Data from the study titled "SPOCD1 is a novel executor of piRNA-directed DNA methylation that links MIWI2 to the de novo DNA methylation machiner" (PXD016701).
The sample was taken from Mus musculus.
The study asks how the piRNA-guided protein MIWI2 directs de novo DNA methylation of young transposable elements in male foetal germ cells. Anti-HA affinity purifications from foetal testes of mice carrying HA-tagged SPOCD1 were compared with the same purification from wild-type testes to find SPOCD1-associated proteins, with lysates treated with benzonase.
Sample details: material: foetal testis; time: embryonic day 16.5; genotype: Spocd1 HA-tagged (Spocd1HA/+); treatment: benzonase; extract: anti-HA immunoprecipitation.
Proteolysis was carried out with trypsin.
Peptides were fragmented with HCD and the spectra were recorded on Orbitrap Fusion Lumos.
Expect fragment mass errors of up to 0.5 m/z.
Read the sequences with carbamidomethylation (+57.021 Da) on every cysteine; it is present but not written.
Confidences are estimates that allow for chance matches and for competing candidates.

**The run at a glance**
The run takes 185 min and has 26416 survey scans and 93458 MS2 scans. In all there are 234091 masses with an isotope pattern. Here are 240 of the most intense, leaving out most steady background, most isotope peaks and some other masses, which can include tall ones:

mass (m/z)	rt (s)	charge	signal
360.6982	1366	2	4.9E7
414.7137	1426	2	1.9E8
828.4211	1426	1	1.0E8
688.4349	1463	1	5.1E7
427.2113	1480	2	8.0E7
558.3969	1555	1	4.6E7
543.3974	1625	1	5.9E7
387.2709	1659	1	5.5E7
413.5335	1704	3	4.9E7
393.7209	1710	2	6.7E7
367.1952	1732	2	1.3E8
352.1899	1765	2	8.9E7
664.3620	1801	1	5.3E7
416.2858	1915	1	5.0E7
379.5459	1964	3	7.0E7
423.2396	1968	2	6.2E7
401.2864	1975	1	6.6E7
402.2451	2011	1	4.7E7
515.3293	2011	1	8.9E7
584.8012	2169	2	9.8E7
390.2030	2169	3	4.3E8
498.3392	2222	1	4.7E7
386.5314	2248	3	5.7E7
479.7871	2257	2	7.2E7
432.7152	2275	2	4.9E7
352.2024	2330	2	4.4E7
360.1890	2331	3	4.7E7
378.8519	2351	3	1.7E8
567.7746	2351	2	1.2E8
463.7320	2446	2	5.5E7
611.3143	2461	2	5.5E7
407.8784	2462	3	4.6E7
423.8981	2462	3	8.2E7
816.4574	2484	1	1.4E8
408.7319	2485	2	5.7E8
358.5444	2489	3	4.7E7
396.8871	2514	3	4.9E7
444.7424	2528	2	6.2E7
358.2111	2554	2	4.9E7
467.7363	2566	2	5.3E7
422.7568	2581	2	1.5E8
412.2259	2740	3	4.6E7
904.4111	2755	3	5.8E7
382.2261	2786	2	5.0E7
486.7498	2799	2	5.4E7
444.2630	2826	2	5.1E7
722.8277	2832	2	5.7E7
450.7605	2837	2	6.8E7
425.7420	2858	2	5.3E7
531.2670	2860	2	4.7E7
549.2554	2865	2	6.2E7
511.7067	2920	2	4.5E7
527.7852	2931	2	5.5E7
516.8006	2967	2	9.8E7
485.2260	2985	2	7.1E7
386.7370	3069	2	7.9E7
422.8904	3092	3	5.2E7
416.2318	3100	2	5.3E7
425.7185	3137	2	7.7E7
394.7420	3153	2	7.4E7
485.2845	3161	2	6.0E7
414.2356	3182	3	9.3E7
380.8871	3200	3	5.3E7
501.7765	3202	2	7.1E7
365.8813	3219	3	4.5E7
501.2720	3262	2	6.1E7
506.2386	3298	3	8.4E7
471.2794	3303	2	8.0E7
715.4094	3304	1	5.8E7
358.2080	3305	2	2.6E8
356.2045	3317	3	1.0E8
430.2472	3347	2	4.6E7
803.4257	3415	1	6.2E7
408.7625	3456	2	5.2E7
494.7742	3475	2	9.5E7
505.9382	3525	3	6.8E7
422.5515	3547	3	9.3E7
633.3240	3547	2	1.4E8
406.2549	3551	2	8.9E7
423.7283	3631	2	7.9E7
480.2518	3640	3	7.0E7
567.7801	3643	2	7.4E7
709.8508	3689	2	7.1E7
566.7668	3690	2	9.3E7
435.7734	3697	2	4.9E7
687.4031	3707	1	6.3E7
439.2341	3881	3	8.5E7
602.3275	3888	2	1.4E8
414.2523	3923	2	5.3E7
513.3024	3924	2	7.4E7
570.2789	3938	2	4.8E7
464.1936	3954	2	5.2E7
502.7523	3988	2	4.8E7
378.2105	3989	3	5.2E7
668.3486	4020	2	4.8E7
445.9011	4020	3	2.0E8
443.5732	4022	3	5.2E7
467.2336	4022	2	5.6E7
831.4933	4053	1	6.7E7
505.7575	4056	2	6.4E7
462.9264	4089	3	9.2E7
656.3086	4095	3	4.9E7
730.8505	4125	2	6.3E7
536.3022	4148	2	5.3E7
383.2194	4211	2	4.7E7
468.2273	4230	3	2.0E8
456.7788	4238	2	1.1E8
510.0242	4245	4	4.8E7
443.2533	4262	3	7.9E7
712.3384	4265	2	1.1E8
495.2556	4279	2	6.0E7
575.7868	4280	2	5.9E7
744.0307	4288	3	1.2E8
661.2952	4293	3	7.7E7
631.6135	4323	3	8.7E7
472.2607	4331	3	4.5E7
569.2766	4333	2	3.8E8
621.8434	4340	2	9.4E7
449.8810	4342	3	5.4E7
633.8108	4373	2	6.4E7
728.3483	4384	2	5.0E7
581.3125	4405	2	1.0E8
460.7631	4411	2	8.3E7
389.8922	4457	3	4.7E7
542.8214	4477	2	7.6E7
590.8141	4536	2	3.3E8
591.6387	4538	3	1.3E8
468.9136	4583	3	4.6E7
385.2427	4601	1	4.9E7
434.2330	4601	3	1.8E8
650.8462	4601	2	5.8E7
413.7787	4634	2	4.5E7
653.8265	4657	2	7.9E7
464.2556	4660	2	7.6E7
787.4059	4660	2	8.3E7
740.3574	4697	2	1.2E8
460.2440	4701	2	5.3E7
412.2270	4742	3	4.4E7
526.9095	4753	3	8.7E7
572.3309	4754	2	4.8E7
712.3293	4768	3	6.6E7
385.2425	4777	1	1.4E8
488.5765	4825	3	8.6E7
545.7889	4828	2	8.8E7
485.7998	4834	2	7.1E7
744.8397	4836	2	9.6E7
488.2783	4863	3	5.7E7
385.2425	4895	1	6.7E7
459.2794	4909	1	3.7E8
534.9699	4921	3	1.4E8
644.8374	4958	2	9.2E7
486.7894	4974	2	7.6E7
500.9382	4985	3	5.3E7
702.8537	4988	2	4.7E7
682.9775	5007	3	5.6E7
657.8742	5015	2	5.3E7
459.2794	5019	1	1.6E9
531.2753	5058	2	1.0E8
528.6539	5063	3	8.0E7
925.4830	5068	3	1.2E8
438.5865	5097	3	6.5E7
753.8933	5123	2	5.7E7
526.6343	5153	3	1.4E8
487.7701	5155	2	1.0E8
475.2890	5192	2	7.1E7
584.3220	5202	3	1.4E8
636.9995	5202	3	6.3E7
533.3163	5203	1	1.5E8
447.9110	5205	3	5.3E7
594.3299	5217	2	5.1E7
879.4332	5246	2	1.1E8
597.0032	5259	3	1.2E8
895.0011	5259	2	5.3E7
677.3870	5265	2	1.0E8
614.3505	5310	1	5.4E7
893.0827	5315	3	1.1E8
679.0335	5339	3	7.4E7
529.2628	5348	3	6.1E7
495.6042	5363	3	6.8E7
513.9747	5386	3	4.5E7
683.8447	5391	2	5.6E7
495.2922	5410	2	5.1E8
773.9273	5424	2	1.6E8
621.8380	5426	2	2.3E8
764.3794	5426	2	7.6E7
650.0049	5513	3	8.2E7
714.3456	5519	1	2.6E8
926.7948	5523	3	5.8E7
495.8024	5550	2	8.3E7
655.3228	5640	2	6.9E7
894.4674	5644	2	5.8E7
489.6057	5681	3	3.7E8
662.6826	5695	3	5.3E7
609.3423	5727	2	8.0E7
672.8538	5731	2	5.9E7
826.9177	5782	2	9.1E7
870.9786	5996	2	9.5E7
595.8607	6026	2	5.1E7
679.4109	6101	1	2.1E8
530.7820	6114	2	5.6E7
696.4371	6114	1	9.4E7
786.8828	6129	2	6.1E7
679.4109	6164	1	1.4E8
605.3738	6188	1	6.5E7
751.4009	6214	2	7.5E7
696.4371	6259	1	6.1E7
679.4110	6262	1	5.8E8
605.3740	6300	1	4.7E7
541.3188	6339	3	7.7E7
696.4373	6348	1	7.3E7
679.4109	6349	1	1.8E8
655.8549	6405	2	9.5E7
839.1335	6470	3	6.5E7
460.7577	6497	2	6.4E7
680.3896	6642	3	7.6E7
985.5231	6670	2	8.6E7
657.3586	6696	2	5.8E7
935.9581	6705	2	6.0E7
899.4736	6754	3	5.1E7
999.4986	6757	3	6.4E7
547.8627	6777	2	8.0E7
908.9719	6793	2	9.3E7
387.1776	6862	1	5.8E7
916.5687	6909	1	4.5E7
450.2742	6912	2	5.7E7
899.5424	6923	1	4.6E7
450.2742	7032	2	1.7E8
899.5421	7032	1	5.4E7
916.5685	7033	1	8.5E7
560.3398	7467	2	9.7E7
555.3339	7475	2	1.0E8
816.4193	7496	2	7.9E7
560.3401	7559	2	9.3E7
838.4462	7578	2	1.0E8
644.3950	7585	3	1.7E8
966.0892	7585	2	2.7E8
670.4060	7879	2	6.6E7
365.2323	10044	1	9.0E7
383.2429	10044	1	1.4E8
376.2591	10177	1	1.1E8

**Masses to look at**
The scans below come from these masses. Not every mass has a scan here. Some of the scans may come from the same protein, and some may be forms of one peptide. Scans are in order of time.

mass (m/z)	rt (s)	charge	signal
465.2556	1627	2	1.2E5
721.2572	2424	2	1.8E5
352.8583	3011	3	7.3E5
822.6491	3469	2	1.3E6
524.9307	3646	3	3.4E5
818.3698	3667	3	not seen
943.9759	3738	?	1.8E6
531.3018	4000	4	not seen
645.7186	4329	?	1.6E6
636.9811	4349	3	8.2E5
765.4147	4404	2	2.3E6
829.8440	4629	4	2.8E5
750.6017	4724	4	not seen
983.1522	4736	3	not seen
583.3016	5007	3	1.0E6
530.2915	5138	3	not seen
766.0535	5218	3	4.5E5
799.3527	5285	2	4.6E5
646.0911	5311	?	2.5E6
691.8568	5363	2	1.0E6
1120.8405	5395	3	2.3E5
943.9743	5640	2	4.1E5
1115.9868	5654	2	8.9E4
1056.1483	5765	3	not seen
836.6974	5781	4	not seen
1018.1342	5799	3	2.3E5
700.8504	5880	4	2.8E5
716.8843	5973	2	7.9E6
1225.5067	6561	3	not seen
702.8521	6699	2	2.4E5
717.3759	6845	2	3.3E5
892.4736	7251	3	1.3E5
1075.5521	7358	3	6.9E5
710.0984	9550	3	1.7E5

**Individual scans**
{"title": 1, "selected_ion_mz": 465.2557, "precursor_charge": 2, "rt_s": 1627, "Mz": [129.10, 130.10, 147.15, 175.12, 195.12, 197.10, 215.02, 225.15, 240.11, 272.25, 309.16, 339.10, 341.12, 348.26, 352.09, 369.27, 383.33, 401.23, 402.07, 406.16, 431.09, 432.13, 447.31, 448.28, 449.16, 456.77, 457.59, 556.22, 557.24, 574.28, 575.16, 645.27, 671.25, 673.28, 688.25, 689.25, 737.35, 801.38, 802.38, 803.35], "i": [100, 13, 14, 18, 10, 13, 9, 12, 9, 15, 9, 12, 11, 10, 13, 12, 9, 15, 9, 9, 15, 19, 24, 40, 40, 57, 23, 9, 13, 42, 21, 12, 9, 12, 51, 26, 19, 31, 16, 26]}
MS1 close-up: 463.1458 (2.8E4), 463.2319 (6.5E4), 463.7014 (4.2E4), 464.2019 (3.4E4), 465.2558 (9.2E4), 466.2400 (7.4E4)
Identified fragments: y1 +K at 147.15, y3 +NS at 348.26, y5 +PE at 574.28, y6 +N at 688.25, y7 +I at 801.38, y7^2 at 401.23, y1-H2O at 129.10, y5-H2O at 556.22, y5-NH3 at 557.24, y6-NH3 at 671.25, b2-NH3 at 225.15, b3-NH3 at 339.10, y6 isotope at 689.25, y7 isotope at 802.38
Interpretation: KINPENSK
Confidence: strong, 95%
Lower-ranked matches: none found

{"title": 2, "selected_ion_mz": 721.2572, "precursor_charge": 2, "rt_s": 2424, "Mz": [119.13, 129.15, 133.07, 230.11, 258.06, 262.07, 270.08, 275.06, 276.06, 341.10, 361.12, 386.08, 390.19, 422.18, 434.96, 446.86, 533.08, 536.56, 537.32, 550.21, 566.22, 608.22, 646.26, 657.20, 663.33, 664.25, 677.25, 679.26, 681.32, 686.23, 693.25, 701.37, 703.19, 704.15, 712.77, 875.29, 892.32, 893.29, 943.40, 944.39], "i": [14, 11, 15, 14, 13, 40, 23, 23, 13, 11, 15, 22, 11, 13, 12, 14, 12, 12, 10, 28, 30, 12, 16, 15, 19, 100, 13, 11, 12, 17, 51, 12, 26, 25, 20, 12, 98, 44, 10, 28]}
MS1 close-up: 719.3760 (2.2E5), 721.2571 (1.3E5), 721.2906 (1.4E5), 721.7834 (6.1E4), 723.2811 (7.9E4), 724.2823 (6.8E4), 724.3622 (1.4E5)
Identified fragments: y3 +TNR at 390.19, y5 +MC at 681.32, y5^2 at 341.10, y7 +PN at 892.32, y7^2 at 446.86, b2 +CN at 275.06, b3 +C at 434.96, y5-NH3 at 664.25, b2-NH3 at 258.06, b4-NH3 at 533.08, a1 at 133.07, y4 or b4 at 550.21, y7-NH3 or b7-NH3 at 875.29, y7 isotope at 893.29
Interpretation: CNCDPNMCTNR
Confidence: very strong, 99%
Lower-ranked matches: none found

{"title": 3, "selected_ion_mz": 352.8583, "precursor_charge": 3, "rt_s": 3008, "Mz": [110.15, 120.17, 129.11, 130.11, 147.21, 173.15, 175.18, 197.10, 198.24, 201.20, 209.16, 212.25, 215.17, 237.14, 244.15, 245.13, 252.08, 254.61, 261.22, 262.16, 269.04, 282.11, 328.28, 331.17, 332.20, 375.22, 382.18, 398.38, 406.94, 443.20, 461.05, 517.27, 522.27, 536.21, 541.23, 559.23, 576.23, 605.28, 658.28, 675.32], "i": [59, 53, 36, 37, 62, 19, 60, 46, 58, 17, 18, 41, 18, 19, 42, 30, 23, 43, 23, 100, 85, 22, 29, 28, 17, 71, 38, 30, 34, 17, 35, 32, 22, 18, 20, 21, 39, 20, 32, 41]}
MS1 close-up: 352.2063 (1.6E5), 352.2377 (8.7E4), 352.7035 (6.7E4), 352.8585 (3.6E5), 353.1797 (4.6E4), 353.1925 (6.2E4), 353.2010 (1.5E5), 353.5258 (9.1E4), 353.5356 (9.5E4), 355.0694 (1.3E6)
Identified fragments: y1 +R at 175.18, y2 +S at 262.16, y3 +L at 375.22, y5 +SN at 576.23, y6 +V at 675.32, y7^2 +H at 406.94, b3 +LMH at 382.18, b7^2 at 398.38, y5-NH3 at 559.23, H immonium at 110.15
Interpretation: LMHVSNLSR
Confidence: strong, 90%
Lower-ranked matches: none found

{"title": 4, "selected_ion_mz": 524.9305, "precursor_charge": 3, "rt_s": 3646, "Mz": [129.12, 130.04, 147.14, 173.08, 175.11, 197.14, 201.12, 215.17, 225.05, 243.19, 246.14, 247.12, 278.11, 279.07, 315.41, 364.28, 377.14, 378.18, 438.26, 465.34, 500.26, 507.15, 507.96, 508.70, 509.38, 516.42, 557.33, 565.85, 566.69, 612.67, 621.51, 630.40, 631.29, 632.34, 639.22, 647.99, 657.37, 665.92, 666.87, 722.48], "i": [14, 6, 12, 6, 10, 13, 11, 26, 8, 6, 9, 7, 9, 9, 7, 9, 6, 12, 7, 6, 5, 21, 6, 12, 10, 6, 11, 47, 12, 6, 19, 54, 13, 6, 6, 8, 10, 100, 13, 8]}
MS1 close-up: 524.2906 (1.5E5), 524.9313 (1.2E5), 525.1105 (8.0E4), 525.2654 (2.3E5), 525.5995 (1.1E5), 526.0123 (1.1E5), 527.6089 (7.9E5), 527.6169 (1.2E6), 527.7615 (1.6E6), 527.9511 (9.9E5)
Identified fragments: y1 +R at 175.11, y4 +PID at 500.26, y7^2 +CLR at 465.34, y8^2 +S at 508.70, y9^2 +N at 565.85, y10^2 +E at 630.40, y11^2 +A at 665.92, y12^2 +L at 722.48, b2 +EL at 243.19, b5 +AEN at 557.33, y10-H2O^2 at 621.51, b2-H2O at 225.05, a2 at 215.17
Interpretation: ELAENSCLRPIDR
Confidence: very strong, 99%
Lower-ranked matches: none found

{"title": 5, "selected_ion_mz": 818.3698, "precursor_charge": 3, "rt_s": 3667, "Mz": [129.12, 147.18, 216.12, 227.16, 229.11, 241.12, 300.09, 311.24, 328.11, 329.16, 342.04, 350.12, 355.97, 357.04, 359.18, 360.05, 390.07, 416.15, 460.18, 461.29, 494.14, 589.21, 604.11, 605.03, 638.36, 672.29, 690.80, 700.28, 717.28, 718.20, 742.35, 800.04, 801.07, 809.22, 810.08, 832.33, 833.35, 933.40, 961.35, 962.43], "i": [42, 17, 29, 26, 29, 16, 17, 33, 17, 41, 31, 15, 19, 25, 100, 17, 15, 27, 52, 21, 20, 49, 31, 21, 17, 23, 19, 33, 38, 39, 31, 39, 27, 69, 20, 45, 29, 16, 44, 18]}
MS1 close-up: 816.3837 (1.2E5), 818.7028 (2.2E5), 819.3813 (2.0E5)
Identified fragments: y3 +PSR at 359.18, y4 +T at 460.18, y5 +E at 589.21, y6 +Q at 717.28, y7 +D at 832.33, y8 +E at 961.35, b2 +SK at 216.12, b3 +L at 329.16, b6 +PEY at 718.20, b8 +SQ at 933.40, b6-H2O or y6-NH3 at 700.28, y3 isotope at 360.05, y4 isotope at 461.29, y7 isotope at 833.35, y8 isotope at 962.43
Interpretation: SKLPEYSQTAEEEEDQETPSR
Confidence: very strong, 99%
Lower-ranked matches: none found

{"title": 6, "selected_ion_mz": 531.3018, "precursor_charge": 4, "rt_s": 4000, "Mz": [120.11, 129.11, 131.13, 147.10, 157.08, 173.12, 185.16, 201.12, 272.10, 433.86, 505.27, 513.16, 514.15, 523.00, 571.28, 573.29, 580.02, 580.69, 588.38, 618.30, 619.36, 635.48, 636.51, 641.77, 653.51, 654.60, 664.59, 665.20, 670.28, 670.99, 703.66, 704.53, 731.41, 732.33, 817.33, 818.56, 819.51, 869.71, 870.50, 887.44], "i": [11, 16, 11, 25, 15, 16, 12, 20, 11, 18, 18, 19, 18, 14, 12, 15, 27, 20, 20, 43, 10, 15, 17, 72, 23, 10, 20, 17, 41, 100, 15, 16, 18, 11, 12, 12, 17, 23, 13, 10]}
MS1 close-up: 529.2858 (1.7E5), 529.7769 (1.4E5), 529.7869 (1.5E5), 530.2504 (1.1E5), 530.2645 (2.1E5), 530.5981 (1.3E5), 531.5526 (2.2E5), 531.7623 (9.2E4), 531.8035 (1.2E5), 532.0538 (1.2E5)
Identified fragments: y1 +K at 147.10, y5 at 588.38, y8 +AEV at 887.44, y16^2 at 869.71, y18^3 +AL at 641.77, b2 +IS at 201.12, b3 +A at 272.10, b12^2 at 618.30, y1-H2O at 129.11, y5-NH3 at 571.28, a2 at 173.12, y19^3 or y6-NH3 at 670.28
Interpretation: ISALTGHLANKEAEVAKLEK
Confidence: very strong, 99%
Lower-ranked matches: none found

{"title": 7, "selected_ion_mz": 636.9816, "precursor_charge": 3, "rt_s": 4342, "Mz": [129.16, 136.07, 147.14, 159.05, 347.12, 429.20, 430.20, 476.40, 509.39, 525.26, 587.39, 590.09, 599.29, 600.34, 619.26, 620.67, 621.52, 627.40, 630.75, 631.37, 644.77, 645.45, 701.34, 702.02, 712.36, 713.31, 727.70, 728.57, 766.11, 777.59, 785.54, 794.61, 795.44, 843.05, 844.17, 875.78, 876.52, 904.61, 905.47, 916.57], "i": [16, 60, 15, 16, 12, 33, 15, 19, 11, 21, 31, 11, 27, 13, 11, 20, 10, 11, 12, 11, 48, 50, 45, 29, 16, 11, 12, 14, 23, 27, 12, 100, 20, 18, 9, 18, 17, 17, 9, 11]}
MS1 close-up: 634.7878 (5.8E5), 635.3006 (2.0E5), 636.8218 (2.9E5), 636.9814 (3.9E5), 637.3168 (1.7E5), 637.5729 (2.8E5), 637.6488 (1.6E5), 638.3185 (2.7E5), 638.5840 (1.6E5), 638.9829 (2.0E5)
Identified fragments: y1 +K at 147.14, y3 +SL at 347.12, y11^2 at 587.39, y12^2 +N[Deamidated] at 644.77, y13^2 +I at 701.34, y14^2 +E at 766.11, y15^2 +G at 794.61, y17^2 +GY at 904.61, b2 +TG at 159.05, y1-H2O at 129.16, y15-H2O^2 at 785.54, b11-H2O^2 at 509.39, p-H2O^3 at 631.37, Y immonium at 136.07
Interpretation: TGYGEIN[Deamidated]GNAGEREISLK
Confidence: strong, 85%
Lower-ranked matches: TGYGEINGN[Deamidated]AGEREISLK [very weak, 5%]
The fragments leave the site open.

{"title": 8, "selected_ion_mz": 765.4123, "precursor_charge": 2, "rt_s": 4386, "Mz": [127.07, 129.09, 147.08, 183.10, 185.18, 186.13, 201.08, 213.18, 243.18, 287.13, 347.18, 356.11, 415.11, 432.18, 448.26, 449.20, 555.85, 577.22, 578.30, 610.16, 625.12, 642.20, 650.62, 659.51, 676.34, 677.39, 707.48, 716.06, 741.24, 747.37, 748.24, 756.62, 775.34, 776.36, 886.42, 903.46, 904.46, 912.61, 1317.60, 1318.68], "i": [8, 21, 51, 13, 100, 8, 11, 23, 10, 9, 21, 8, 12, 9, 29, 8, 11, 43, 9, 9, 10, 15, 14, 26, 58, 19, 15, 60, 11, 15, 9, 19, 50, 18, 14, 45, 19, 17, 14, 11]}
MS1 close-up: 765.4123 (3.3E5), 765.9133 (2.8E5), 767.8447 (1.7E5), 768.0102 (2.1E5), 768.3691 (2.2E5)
Identified fragments: y1 +K at 147.08, y3 +SL at 347.18, y4 +T at 448.26, y5 +E at 577.22, y6 +V at 676.34, y7 +V at 775.34, y8 +Q at 903.46, y12 at 1317.60, y12^2 at 659.51, y13^2 +L at 716.06, b2 +VL at 213.18, y1-H2O at 129.09, y2-NH3 at 243.18, y8-NH3 at 886.42, b6-NH3 at 610.16, a2 at 185.18, p-H2O^2 at 756.62, y4 isotope at 449.20, y5 isotope at 578.30, y6 isotope at 677.39, y7 isotope at 776.36, y8 isotope at 904.46, y12 isotope at 1318.68
Interpretation: VLN[Deamidated]GNQQVVETSLK
Confidence: strong, 90%
Lower-ranked matches: none found

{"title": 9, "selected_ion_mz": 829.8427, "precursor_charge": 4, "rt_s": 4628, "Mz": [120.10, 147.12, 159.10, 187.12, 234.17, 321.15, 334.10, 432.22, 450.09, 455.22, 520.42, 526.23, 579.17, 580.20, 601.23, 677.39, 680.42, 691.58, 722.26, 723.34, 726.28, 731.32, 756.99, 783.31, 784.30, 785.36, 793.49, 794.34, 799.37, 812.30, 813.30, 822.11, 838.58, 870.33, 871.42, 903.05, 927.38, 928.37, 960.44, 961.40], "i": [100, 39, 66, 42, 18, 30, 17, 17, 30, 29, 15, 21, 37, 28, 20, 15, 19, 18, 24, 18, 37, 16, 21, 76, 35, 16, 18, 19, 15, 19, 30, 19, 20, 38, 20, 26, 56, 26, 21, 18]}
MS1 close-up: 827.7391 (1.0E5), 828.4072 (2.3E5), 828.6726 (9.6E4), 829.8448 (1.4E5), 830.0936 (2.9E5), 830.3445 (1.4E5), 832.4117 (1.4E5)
Identified fragments: y1 +K at 147.12, y2 +S at 234.17, y3 +S at 321.15, y4 +E at 450.09, y5 +E at 579.17, y6 +F at 726.28, y7 +G at 783.31, y8 +S at 870.33, y9 +G at 927.38, y16^2 at 838.58, y17^2 +E at 903.05, y18^2 +D at 960.44, b2 +VS at 187.12, b6 at 680.42, b7 +L at 793.49, y4-H2O at 432.22, a2 at 159.10, b8^2 or y9-H2O^2 at 455.22, F immonium at 120.10, y7 isotope at 784.30, y8 isotope at 871.42, y9 isotope at 928.37
Interpretation: VSPVHCLDEEDDDEDRASGDFGSGFEESSK with an M+1 precursor
Confidence: very strong, 99%
Lower-ranked matches: none found

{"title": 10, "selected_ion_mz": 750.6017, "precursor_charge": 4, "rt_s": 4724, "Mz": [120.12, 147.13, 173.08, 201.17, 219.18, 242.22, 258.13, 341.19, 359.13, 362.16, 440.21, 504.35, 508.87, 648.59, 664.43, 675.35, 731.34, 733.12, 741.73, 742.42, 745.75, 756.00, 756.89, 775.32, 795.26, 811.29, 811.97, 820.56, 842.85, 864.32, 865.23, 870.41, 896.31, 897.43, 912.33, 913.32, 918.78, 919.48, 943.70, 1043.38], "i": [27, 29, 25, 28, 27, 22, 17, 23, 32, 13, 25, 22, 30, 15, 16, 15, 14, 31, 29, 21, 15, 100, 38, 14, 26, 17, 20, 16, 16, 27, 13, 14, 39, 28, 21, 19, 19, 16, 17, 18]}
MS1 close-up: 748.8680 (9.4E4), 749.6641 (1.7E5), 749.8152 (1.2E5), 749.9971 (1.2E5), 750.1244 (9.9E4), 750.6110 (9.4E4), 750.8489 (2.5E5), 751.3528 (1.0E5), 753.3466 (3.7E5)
Identified fragments: y3 +PSR at 359.13, y7 at 775.32, y8 +H at 912.33, y14^2 at 756.00, y14^3 at 504.35, y25^3 at 918.78, b3 +VFD at 362.16, b13^2 at 745.75, y3-H2O at 341.19, a2 at 219.18, y15^2 or b15-H2O^2 at 820.56, F immonium at 120.12
Interpretation: VFDVNDKVENSLEPADDTVHESAEPSR
Confidence: strong, 90%
Lower-ranked matches: none found

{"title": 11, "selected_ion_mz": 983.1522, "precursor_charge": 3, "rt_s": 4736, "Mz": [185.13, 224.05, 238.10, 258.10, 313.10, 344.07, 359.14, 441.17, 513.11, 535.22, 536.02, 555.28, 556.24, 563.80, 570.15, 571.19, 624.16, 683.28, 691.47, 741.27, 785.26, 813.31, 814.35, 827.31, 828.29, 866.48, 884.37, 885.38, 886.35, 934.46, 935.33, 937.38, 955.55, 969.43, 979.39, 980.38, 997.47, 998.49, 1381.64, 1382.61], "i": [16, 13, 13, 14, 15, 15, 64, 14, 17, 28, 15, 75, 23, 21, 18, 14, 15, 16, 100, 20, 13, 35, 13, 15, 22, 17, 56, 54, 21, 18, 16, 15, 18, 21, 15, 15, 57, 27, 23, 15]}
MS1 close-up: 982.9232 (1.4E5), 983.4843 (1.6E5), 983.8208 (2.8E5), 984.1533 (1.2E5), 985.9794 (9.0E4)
Identified fragments: y3 +PSR at 359.14, y5 +PV at 555.28, y7 +GE at 741.27, y8 +S at 828.29, y9 +G at 885.38, y11^2 +PS at 535.22, y12^2 +G at 563.80, y15 +PSA at 1381.64, y15^2 at 691.47, b7 at 813.31, b8 +A at 884.37, b9 +L at 997.47, y4-NH3 at 441.17, b6-NH3 at 683.28, a9 at 969.43, b20-H2O^2 or b9-H2O at 979.39, b9-NH3 or b20-NH3^2 at 980.38, y5 isotope at 556.24, b7 isotope at 814.35, y9 isotope at 886.35, b9 isotope at 998.49, y15 isotope at 1382.61
Interpretation: EAVDRELALGPSAQEPSAGPSGSGEPVPSR
Confidence: strong, 90%
Lower-ranked matches: none found

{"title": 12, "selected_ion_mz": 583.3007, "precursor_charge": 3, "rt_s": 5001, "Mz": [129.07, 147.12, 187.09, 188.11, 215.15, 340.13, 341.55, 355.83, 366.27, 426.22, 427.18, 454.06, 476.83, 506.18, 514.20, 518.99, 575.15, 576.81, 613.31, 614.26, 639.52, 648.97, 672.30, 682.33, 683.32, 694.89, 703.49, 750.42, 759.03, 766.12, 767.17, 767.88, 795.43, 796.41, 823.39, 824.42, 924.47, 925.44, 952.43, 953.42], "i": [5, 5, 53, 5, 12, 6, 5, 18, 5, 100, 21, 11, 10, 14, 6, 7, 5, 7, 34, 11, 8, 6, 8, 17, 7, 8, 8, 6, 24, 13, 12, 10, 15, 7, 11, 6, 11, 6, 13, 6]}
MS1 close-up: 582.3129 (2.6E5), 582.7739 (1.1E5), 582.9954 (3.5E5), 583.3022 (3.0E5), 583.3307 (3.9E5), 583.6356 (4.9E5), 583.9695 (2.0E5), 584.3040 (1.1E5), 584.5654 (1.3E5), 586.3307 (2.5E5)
Identified fragments: y4 at 426.22, y6 +MD at 672.30, y9^2 +NHI at 518.99, y10^2 +I at 575.15, y11^2 +Q at 639.52, y12^2 +Q at 703.49, y13^2 +Q at 767.88, b2 +TL at 215.15, b13^2 at 759.03, a2 at 187.09, y4 isotope at 427.18
Interpretation: TLQQQINHIMDPPGR
Confidence: very strong, 99%
Lower-ranked matches: none found

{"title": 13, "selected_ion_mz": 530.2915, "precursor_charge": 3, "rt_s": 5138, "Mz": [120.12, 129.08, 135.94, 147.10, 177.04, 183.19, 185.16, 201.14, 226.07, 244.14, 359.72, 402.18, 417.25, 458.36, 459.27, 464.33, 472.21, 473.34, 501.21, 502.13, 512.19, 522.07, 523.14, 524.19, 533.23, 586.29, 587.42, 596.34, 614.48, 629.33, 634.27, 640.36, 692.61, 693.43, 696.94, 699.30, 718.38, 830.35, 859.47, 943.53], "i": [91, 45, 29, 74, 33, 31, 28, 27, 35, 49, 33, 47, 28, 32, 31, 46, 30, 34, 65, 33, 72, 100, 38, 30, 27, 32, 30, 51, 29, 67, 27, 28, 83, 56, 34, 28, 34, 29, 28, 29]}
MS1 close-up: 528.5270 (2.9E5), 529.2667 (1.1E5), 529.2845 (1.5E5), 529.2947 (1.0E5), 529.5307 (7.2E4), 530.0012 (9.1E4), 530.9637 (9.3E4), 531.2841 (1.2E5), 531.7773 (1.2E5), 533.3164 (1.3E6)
Identified fragments: y1 +K at 147.10, y2 +P at 244.14, y4 +TL at 458.36, y5 +Q at 586.29, y6 +L at 699.30, b2^2 +RN at 135.94, b3 +M at 402.18, b4 +V at 501.21, b5 +Q at 629.33, y8-NH3 at 943.53, a1 or y1-H2O at 129.08, F immonium at 120.12
Interpretation: RNMVQFNLQTLPK
Confidence: very strong, 99%
Lower-ranked matches: none found

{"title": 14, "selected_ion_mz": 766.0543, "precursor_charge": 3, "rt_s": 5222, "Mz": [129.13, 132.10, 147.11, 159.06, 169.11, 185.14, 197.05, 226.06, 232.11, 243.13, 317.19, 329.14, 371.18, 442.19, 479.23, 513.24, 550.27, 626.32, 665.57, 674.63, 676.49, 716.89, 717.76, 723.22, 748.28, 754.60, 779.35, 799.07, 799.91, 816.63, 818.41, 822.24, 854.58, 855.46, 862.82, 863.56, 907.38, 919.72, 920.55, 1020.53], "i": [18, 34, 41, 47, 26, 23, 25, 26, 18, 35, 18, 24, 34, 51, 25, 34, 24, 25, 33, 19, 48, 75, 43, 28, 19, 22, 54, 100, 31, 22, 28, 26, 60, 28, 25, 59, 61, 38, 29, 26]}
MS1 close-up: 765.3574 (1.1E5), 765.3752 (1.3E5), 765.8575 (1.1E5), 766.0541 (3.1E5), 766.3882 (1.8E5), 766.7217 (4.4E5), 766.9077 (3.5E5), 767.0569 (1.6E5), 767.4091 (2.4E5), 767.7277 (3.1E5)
Identified fragments: y1 +K at 147.11, y3 +GI at 317.19, y3^2 at 159.06, y8 at 818.41, y15^2 at 799.07, y16^2 +Q at 862.82, y17^2 +L at 919.72, b2 +NQ at 243.13, y1-H2O at 129.13, b2-NH3 at 226.06, b4-NH3 at 442.19
Interpretation: NQDTLQGGPYYLKDGDTIGIK
Confidence: strong, 90%
Lower-ranked matches: none found

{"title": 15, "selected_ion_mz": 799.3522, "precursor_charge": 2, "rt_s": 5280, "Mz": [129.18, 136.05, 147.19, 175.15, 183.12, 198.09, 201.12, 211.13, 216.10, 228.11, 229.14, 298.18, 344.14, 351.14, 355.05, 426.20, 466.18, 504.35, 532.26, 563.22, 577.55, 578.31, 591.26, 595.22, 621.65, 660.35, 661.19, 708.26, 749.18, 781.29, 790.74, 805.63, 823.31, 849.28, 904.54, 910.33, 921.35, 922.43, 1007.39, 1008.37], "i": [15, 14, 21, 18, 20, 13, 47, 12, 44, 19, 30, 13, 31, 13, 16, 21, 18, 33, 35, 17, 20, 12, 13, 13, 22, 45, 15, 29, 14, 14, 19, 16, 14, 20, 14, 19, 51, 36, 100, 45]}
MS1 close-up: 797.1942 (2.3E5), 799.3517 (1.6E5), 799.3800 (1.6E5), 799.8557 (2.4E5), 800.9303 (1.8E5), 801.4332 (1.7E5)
Identified fragments: y1 +R at 175.15, y3 +CM at 466.18, y4 +E at 595.22, y5 +I at 708.26, y6 +D at 823.31, y7 +S at 910.33, y8 +P at 1007.39, y8^2 at 504.35, b2 +EV at 229.14, b5 +SQF at 591.26, b2-H2O at 211.13, b3-H2O at 298.18, b4-H2O at 426.20, a2 at 201.12, a5 at 563.22, y8 isotope at 1008.37
Interpretation: EVSQFPSDIECMR
Confidence: very strong, 99%
Lower-ranked matches: none found

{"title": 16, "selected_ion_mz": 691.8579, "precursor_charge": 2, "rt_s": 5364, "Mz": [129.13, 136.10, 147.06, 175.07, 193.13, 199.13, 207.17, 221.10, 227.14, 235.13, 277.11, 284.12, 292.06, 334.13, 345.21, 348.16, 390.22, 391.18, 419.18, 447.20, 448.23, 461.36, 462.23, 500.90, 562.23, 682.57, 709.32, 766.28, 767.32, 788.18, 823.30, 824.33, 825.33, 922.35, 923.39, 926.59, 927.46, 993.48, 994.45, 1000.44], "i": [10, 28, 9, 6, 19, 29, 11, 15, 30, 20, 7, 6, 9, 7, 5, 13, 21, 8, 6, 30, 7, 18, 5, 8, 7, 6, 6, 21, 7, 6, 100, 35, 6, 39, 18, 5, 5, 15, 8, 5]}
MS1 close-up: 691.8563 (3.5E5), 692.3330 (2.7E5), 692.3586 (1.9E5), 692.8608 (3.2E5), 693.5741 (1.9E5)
Identified fragments: y1 +R at 175.07, y4 +GTN at 447.20, y5 +D at 562.23, y6 +F at 709.32, y7 +G at 766.28, y8 +G at 823.30, y9 +V at 922.35, b2 +LL at 227.14, b4 +YA at 461.36, a2 at 199.13, y3 or b3 at 390.22, y10 or b10 at 993.48, Y immonium at 136.10, y4 isotope at 448.23, b4 isotope at 462.23, y7 isotope at 767.32, y8 isotope at 824.33, y9 isotope at 923.39
Interpretation: LLYAVGGFDGTNR
Confidence: very strong, 99%
Lower-ranked matches: none found

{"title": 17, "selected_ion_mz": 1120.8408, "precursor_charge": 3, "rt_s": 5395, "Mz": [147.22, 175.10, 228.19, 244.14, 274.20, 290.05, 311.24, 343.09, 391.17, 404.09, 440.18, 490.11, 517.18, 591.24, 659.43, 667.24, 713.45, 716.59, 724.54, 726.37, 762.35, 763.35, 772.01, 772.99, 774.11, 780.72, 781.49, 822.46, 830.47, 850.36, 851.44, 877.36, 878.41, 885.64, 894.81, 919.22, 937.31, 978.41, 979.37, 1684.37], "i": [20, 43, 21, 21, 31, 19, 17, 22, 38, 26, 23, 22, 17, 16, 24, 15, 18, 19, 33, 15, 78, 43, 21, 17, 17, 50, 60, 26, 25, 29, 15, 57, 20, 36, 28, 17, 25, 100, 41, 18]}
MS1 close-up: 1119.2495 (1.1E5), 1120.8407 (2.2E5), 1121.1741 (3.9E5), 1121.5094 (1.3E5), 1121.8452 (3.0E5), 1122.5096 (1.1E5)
Identified fragments: y1 +R at 175.10, y2 +D at 290.05, y3 +T at 391.17, y5 +TV at 591.24, y7 +GN at 762.35, y8 +D at 877.36, y9 +T at 978.41, b2 +IC at 274.20, b4 +EN at 517.18, b7 +PVH at 850.36, b8 +S at 937.31, b12^2 at 659.43, b13^2 +N at 716.59, b14^2 +E at 780.72, b15^2 +V at 830.47, b16^2 +Q at 894.81, b14-H2O^2 at 772.01, b16-H2O^2 at 885.64, y4 or y9^2 at 490.11, y7 isotope at 763.35, y8 isotope at 878.41, y9 isotope at 979.37
Interpretation: ICENPVHSPSPVNEVQMSDYVTDGNTVTDR
Confidence: very strong, 99%
Lower-ranked matches: none found

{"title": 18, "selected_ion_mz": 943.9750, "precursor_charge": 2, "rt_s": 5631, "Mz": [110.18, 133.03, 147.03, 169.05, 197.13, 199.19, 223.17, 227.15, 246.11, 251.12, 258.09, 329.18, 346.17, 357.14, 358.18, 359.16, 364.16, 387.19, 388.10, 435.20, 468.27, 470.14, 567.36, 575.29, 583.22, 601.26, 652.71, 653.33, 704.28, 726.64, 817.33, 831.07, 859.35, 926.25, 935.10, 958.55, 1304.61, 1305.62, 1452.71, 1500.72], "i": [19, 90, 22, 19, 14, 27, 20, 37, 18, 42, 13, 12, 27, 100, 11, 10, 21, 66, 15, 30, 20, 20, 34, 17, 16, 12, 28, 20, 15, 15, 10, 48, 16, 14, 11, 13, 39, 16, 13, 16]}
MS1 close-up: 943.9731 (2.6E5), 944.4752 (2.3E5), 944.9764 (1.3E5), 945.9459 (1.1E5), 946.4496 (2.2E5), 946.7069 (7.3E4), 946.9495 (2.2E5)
Identified fragments: y1 +K at 147.03, y2 +V at 246.11, y5 +EAE at 575.29, y6 +E at 704.28, y7 +L at 817.33, y12 at 1304.61, y12^2 at 652.71, y14 +PV at 1500.72, y15^2 +C at 831.07, b2 +LL at 227.15, b3 +C at 387.19, b5 +PV at 583.22, y3-H2O at 357.14, a2 at 199.19, p-H2O^2 at 935.10, b3 isotope at 388.10, y12 isotope at 1305.62
Interpretation: LLCPVPDSSTLEEAEVK
Confidence: very strong, 99%
Lower-ranked matches: none found

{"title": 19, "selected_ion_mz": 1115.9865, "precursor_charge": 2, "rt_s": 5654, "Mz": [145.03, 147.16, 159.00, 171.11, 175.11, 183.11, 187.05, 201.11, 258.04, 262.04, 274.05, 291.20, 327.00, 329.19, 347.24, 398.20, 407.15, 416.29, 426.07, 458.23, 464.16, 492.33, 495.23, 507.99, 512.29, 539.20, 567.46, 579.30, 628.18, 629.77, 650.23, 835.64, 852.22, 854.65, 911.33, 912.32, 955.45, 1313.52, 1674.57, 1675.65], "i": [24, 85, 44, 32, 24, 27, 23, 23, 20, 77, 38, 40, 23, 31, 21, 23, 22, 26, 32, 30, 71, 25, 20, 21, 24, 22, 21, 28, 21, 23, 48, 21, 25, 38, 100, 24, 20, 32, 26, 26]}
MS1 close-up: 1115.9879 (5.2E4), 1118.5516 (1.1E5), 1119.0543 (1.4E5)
Identified fragments: y1 +R at 175.11, y2 +S at 262.04, y4 +SD at 464.16, y5 +D at 579.30, y6 +A at 650.23, y9 +GGF at 911.33, y13 at 1313.52, y16 +SCN at 1674.57, b2 +VA at 171.11, b3 +S at 258.04, b5-H2O at 539.20, a4 at 416.29, W immonium at 159.00, y9 isotope at 912.32, y16 isotope at 1675.65
Interpretation: VASWLSCNSVSEGGFADSDSR
Confidence: very strong, 99%
Lower-ranked matches: none found

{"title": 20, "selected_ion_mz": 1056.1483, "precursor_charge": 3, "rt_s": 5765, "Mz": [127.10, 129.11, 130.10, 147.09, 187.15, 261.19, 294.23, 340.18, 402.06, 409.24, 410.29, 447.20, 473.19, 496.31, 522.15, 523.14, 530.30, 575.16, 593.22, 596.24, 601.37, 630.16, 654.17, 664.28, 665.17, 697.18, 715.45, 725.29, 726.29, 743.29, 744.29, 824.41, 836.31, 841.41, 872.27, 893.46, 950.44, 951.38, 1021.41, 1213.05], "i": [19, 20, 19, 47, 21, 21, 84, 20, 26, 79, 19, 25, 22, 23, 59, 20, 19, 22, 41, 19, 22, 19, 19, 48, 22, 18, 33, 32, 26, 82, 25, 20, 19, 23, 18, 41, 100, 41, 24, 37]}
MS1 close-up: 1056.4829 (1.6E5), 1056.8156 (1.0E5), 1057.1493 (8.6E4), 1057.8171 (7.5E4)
Identified fragments: y1 +K at 147.09, y2 +F at 294.23, y3 +D at 409.24, y4 +L at 522.15, y5 +A at 593.22, y6 +A at 664.28, y8 +GD at 836.31, y9 +G at 893.46, y10 +G at 950.44, y11 +A at 1021.41, b2 +LF at 261.19, b4 +GE at 447.20, b6 +AG at 575.16, b8 +PA at 743.29, y1-H2O at 129.11, b7-H2O at 654.17, b8-H2O at 725.29, y3 isotope at 410.29, y4 isotope at 523.14, y6 isotope at 665.17, b8 isotope at 744.29, y10 isotope at 951.38
Interpretation: LFGEAGPAPGVGGGGGGGGGGGSSSSSSAGGGDAALDFK
Confidence: strong, 90%
Lower-ranked matches: none found

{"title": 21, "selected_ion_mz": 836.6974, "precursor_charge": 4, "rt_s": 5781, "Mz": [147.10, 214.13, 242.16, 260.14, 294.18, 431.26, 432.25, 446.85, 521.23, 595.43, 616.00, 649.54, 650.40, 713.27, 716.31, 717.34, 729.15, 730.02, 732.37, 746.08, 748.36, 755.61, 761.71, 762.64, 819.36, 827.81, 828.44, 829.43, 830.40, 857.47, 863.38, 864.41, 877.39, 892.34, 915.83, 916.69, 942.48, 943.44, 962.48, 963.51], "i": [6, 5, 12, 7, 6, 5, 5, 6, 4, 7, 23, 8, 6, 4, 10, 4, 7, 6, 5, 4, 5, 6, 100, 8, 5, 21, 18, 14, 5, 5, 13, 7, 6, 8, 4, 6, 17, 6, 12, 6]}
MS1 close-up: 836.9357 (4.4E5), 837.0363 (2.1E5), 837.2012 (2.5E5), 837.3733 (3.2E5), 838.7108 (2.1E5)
Identified fragments: y1 +K at 147.10, y4 +GVQ at 431.26, y8 at 829.43, y17^2 at 915.83, y21^3 at 761.71, y23^3 +VV at 827.81, b7 at 732.37, b8 +M at 863.38, b9 +V at 962.48, y8 isotope at 830.40, b8 isotope at 864.41, b9 isotope at 963.51
Interpretation: VPIHTLAMVVPPQEPDRTSQETSTALLGVQK with an M+1 precursor
Confidence: strong, 90%
Lower-ranked matches: none found

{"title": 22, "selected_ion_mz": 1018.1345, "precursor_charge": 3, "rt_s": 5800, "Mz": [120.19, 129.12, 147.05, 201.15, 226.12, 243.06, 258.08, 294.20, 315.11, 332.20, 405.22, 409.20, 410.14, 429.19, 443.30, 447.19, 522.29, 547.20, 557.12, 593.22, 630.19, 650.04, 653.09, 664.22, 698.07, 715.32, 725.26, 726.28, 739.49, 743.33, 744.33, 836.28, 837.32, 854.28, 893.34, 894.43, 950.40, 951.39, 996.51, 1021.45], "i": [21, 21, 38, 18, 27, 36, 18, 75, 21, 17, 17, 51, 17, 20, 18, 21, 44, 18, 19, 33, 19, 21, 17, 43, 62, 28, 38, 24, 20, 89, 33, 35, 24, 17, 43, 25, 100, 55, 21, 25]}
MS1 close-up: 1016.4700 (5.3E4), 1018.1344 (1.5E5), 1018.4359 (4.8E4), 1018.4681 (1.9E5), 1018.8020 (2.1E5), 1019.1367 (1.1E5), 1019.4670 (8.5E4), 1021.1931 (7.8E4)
Identified fragments: y1 +K at 147.05, y2 +F at 294.20, y3 +D at 409.20, y4 +L at 522.29, y5 +A at 593.22, y6 +A at 664.22, y8 +GD at 836.28, y9 +G at 893.34, y10 +G at 950.40, y11 +A at 1021.45, b4 at 447.19, b8 at 743.33, b11 +PGV at 996.51, b18^2 at 698.07, y1-H2O at 129.12, b4-H2O at 429.19, a8 at 715.32, F immonium at 120.19, y3 isotope at 410.14, b8 isotope at 744.33, y8 isotope at 837.32, y9 isotope at 894.43, y10 isotope at 951.39
Interpretation: LFGEAGPAPGVGGGGGGGGGSSSSSSAGGGDAALDFK
Confidence: strong, 90%
Lower-ranked matches: none found

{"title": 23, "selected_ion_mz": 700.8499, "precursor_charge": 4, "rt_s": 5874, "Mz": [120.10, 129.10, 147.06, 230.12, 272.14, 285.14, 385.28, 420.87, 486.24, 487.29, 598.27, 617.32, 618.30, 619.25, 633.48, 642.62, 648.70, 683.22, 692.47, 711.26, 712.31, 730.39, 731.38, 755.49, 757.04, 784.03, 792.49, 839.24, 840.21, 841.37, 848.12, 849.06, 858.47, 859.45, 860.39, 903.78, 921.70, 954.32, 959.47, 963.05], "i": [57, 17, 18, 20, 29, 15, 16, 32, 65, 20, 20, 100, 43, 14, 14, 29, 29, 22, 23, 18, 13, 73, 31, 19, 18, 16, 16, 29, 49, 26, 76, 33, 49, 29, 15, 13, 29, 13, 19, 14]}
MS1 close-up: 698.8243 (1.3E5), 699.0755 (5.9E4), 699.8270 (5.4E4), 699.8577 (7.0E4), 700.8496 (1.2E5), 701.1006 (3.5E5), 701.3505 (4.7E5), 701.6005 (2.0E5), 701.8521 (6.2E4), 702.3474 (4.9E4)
Identified fragments: y2 +PR at 272.14, y3 +L at 385.28, y4 +T at 486.24, y5 +M at 617.32, y6 +L at 730.39, y7 +Q at 858.47, y8 +T at 959.47, b2 +M[Oxidation]H at 285.14, b5 +QGQ at 598.27, b6 +L at 711.26, b7 +E at 840.21, b7^2 at 420.87, b13^2 at 755.49, b14^2 +G at 784.03, b15^2 +Q at 848.12, b16^2 +F at 921.70, b17-H2O^2 at 963.05, F immonium at 120.10, y4 isotope at 487.29, y5 isotope at 618.30, y6 isotope at 731.38, b7 isotope at 841.37, y7 isotope at 859.45
Interpretation: M[Oxidation]HQGQLEIDKSPEGQFTQLMTLPR
Confidence: very strong, 99%
Lower-ranked matches: none found

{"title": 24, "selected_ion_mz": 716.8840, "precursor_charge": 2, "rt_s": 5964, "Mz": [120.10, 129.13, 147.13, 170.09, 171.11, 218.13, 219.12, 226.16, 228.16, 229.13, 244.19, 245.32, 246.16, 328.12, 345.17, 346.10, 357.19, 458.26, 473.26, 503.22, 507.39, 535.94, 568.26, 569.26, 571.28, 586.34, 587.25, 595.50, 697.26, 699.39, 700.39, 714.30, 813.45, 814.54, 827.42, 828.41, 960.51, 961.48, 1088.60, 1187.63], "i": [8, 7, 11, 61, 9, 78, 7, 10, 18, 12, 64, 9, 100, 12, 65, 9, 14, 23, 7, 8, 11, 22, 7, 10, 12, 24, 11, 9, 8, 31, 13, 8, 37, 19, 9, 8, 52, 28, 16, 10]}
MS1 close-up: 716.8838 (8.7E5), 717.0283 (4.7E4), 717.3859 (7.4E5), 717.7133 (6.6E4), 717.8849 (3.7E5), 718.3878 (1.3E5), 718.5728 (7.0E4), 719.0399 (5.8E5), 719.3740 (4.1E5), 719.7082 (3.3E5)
Against scan 13, this peptide measures about 156.10 Da lighter. The peaks in common include scan 13's y1, y2, y4, y5 and y6. Shifted by that mass: that scan's b3 to 246.16 (b2 here), b4 to 345.17 (b3 here), b5 to 473.26 (b4 here).
Identified fragments: y1 +K at 147.13, y2 +P at 244.19, y3 +L at 357.19, y4 +T at 458.26, y5 +Q at 586.34, y6 +L at 699.39, y7 +N at 813.45, y8 +F at 960.51, y9 +Q at 1088.60, y10 +V at 1187.63, b2 +NM at 246.16, b3 +V at 345.17, b4 +Q at 473.26, y1-H2O at 129.13, y2-H2O at 226.16, y5-H2O at 568.26, y5-NH3 at 569.26, y9-H2O^2 at 535.94, b2-H2O at 228.16, b3-NH3 at 328.12, a2 at 218.13, F immonium at 120.10, y5 isotope at 587.25, y6 isotope at 700.39, y7 isotope at 814.54, y8 isotope at 961.48
Interpretation: NMVQFNLQTLPK
Confidence: very strong, 99%
Lower-ranked matches: none found

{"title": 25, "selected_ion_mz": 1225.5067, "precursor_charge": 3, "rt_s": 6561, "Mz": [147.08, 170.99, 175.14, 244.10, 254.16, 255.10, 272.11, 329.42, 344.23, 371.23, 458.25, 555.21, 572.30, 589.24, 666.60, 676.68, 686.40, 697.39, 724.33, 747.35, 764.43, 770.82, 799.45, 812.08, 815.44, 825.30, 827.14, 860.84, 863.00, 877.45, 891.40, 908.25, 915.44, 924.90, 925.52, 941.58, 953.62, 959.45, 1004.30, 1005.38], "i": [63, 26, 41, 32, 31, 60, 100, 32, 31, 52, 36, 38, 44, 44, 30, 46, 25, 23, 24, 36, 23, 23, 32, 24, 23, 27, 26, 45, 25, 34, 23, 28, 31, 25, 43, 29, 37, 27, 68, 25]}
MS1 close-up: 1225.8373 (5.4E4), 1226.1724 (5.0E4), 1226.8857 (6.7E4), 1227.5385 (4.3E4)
Identified fragments: y1 +R at 175.14, y2 +P at 272.11, y3 +V at 371.23, y4 +S at 458.25, y5 +M at 589.24, y7 +AS at 747.35, y9 +PC at 1004.30, y16^2 at 924.90, b9 at 915.44, y2-H2O at 254.16, y9 isotope at 1005.38
Interpretation: NNSPDGNTDSSALDCYNPMTNQWSPCASMSVPR with an M+1 precursor
Confidence: strong, 85%
Lower-ranked matches: none of these [very weak, 15%]

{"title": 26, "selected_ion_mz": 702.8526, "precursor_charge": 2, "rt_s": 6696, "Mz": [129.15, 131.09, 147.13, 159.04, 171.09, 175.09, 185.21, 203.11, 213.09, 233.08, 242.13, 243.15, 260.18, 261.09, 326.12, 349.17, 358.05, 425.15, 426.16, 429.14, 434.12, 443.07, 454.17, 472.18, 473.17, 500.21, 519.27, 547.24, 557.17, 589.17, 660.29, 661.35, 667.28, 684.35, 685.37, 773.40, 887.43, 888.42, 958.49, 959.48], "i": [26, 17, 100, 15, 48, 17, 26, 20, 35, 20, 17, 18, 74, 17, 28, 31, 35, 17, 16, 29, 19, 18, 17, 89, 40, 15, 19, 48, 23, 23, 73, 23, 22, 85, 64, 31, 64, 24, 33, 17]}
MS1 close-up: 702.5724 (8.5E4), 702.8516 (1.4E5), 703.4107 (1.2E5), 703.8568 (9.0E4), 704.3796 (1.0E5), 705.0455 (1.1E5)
Identified fragments: y1 +R at 175.09, y3 +QM at 434.12, y4 +L at 547.24, y5 +L at 660.29, y6 +I at 773.40, y7 +N at 887.43, y8 +A at 958.49, b2-H2O at 243.15, b3-H2O at 358.05, b4-H2O at 429.14, b5-H2O at 500.21, a2 at 233.08, y5 isotope at 661.35, y7 isotope at 888.42, y8 isotope at 959.48
Interpretation: EMDAANILLQMR
Confidence: very strong, 99%
Lower-ranked matches: none found

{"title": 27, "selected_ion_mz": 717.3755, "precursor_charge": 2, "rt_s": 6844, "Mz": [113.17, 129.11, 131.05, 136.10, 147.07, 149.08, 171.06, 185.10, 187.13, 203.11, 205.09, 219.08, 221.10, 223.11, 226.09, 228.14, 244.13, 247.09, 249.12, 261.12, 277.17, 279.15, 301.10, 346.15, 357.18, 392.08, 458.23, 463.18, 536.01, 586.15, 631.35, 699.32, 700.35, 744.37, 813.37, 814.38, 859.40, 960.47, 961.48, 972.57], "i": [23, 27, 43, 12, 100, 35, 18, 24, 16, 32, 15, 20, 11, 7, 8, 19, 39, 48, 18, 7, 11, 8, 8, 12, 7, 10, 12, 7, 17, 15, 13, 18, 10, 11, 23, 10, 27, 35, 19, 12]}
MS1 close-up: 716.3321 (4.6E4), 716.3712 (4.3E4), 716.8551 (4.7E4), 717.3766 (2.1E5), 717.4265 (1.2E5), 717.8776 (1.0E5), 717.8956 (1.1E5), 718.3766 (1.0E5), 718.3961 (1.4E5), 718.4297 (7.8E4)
Compared with scan 24, the neutral mass is about 0.98 Da heavier. Shared peaks include that scan's y1, y2, y3, y4, y5, y6, y7 and y8.
Identified fragments: y1 +K at 147.07, y2 +P at 244.13, y3 +L at 357.18, y4 +T at 458.23, y5 +Q at 586.15, y6 +L at 699.32, y7 +N at 813.37, y8 +F at 960.47, b2 +N[Deamidated]M at 247.09, b3 +V at 346.15, y1-H2O at 129.11, y2-H2O at 226.09, a2 at 219.08, y6 isotope at 700.35, y7 isotope at 814.38, y8 isotope at 961.48
Interpretation: N[Deamidated]MVQFNLQTLPK
Confidence: very strong, 99%
Lower-ranked matches: none found

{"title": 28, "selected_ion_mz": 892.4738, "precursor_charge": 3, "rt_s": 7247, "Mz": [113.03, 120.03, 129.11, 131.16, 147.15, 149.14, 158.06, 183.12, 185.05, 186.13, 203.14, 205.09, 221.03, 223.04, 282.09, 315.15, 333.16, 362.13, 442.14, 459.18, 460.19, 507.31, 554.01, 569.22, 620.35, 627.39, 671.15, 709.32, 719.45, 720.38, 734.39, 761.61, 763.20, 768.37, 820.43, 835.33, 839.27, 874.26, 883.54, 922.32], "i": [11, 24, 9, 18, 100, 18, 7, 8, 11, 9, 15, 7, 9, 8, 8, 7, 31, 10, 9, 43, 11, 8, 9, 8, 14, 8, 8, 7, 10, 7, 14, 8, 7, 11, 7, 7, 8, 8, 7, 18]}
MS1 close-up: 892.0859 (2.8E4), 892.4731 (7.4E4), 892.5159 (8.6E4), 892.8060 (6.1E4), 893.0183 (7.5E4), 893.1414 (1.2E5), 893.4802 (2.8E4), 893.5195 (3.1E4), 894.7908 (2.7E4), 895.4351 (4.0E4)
Identified fragments: y1 +K at 147.15, y2^2 +N at 131.16, y3 +T at 362.13, y4 +P at 459.18, y6 +FQ at 734.39, y7 +T at 835.33, y8 +S at 922.32, b3 +NAF at 333.16, b8 at 768.37, b9 +A at 839.27, b13^2 at 620.35, y1-H2O at 129.11, y4-NH3 at 442.14, b3-H2O at 315.15, b16-H2O^2 at 761.61, a2 at 158.06, F immonium at 120.03, y4 isotope at 460.19
Interpretation: NAFPLGAPALVTSQATTLSTFQPTNK
Confidence: very strong, 99%
Lower-ranked matches: none found

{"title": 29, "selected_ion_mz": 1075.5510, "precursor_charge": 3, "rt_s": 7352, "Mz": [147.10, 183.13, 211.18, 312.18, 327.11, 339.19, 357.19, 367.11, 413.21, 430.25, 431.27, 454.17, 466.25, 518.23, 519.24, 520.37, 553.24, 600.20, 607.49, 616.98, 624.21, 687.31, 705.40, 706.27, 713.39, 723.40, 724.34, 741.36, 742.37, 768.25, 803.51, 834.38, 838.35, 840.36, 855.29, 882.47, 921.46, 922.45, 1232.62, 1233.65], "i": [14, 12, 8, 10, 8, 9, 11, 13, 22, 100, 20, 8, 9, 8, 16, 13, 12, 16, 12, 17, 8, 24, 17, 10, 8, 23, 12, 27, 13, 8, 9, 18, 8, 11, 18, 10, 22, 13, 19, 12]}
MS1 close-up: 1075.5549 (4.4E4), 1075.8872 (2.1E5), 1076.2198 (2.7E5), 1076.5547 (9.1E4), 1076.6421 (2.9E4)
Identified fragments: y4 at 430.25, y7 +SGI at 687.31, y8 +F at 834.38, y9 +S at 921.46, y12 +PLT at 1232.62, y12^2 at 616.98, b8 at 741.36, b9 +P at 838.35, y4-NH3 at 413.21, b4-H2O at 357.19, b5-H2O at 454.17, b6-H2O at 553.24, a8 at 713.39, y6 or a7 at 600.20, b8-H2O or y15^2 at 723.40, y4 isotope at 431.27, b8 isotope at 742.37, y9 isotope at 922.45, y12 isotope at 1233.65
Interpretation: VSTSPVGLPSIDPSGNSPSAAAPLTSFSGIPGTR
Confidence: strong, 90%
Lower-ranked matches: none found

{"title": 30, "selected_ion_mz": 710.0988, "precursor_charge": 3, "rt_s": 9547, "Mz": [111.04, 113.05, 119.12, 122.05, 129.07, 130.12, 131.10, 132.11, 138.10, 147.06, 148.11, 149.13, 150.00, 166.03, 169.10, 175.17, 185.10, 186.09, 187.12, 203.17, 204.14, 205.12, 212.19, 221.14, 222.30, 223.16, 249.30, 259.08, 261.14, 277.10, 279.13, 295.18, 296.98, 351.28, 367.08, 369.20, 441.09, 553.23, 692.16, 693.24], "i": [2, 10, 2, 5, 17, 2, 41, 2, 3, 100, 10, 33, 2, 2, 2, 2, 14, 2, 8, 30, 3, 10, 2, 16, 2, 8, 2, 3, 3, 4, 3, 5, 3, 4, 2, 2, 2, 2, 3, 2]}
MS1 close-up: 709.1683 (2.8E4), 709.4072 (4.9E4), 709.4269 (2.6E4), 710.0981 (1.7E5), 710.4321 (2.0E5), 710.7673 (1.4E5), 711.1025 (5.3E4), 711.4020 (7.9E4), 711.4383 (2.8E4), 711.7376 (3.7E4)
Identified fragments: no ion series assigned
Interpretation: unassigned

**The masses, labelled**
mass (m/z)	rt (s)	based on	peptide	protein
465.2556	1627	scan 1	KINPENSK	Nudc
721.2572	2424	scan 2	CNCDPNMCTNR	Setdb1
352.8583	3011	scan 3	LMHVSNLSR	Rai14
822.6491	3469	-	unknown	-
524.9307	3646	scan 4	ELAENSCLRPIDR	Usp40
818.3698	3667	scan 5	SKLPEYSQTAEEEEDQETPSR	Acin1
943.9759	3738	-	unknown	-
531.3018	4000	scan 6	ISALTGHLANKEAEVAKLEK	Rai14
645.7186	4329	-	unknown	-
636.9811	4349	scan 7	TGYGEIN[Deamidated]GNAGEREISLK (site uncertain)	Nufip2
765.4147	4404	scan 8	VLN[Deamidated]GNQQVVETSLK	Nufip2
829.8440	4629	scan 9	VSPVHCLDEEDDDEDRASGDFGSGFEESSK with an M+1 precursor	Col18a1
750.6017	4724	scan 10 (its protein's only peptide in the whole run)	VFDVNDKVENSLEPADDTVHESAEPSR	Efna5 (rests on one peptide)
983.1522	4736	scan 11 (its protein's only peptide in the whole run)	EAVDRELALGPSAQEPSAGPSGSGEPVPSR	Neil2 (rests on one peptide)
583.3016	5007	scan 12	TLQQQINHIMDPPGR	Tamm41
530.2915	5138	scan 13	RNMVQFNLQTLPK	Eif3d
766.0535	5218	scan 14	NQDTLQGGPYYLKDGDTIGIK	Usp40
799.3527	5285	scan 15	EVSQFPSDIECMR	Ankhd1
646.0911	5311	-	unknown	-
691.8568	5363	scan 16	LLYAVGGFDGTNR	Keap1
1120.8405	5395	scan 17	ICENPVHSPSPVNEVQMSDYVTDGNTVTDR	Tfpi
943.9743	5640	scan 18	LLCPVPDSSTLEEAEVK	Usp40
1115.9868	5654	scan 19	VASWLSCNSVSEGGFADSDSR	Setdb1
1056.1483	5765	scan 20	LFGEAGPAPGVGGGGGGGGGGGSSSSSSAGGGDAALDFK	a variant or close relative of Ankhd1
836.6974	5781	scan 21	VPIHTLAMVVPPQEPDRTSQETSTALLGVQK with an M+1 precursor	Ankhd1
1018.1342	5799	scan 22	LFGEAGPAPGVGGGGGGGGGSSSSSSAGGGDAALDFK	Ankhd1
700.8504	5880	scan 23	M[Oxidation]HQGQLEIDKSPEGQFTQLMTLPR	Tamm41
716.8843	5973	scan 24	NMVQFNLQTLPK	Eif3d
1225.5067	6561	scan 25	NNSPDGNTDSSALDCYNPMTNQWSPCASMSVPR with an M+1 precursor	Keap1
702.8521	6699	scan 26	EMDAANILLQMR	Usp40
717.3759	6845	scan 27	N[Deamidated]MVQFNLQTLPK	Eif3d
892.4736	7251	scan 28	NAFPLGAPALVTSQATTLSTFQPTNK	Ankhd1
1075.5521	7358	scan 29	VSTSPVGLPSIDPSGNSPSAAAPLTSFSGIPGTR	Ankhd1
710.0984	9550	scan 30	unknown	-

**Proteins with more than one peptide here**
- Scans 2 and 19: 2 peptides of Histone-lysine N-methyltransferase SETDB1 (Setdb1, O88974). These scans cover residues 802-812 and 998-1018 of its 1307 residues.
- Scans 3 and 6: 2 peptides of Ankycorbin (Rai14, Q9EP71). These scans cover residues 683-691 and 750-769 of its 979 residues.
- Scans 4, 14, 18 and 26: 4 peptides of Ubiquitin carboxyl-terminal hydrolase 40 (Usp40, Q8BWR4). These scans cover residues 505-516, 793-805, 809-825 and 1147-1167 of its 1235 residues.
- Scans 7 and 8: 2 peptides of FMR1-interacting protein NUFIP2 (Nufip2, Q5F2E7). These scans cover residues 93-110 and 124-137 of its 692 residues.
- Scans 12 and 23: 2 peptides of Phosphatidate cytidylyltransferase, mitochondrial (Tamm41, Q3TUH1). These scans cover residues 230-268 of its 337 residues.
- Scans 13, 24 and 27: 2 peptides of Eukaryotic translation initiation factor 3 subunit D (Eif3d, O70194). These scans cover residues 112-124 of its 548 residues.
- Scans 15, 20, 21, 22, 28 and 29: 6 peptides of Ankyrin repeat and KH domain containing 1 (Ankhd1, E9PUR0) or of its close relatives.
- Scans 16 and 25: 2 peptides of Kelch-like ECH-associated protein 1 (Keap1, Q9Z2X8). These scans cover residues 381-413 and 471-483 of its 624 residues.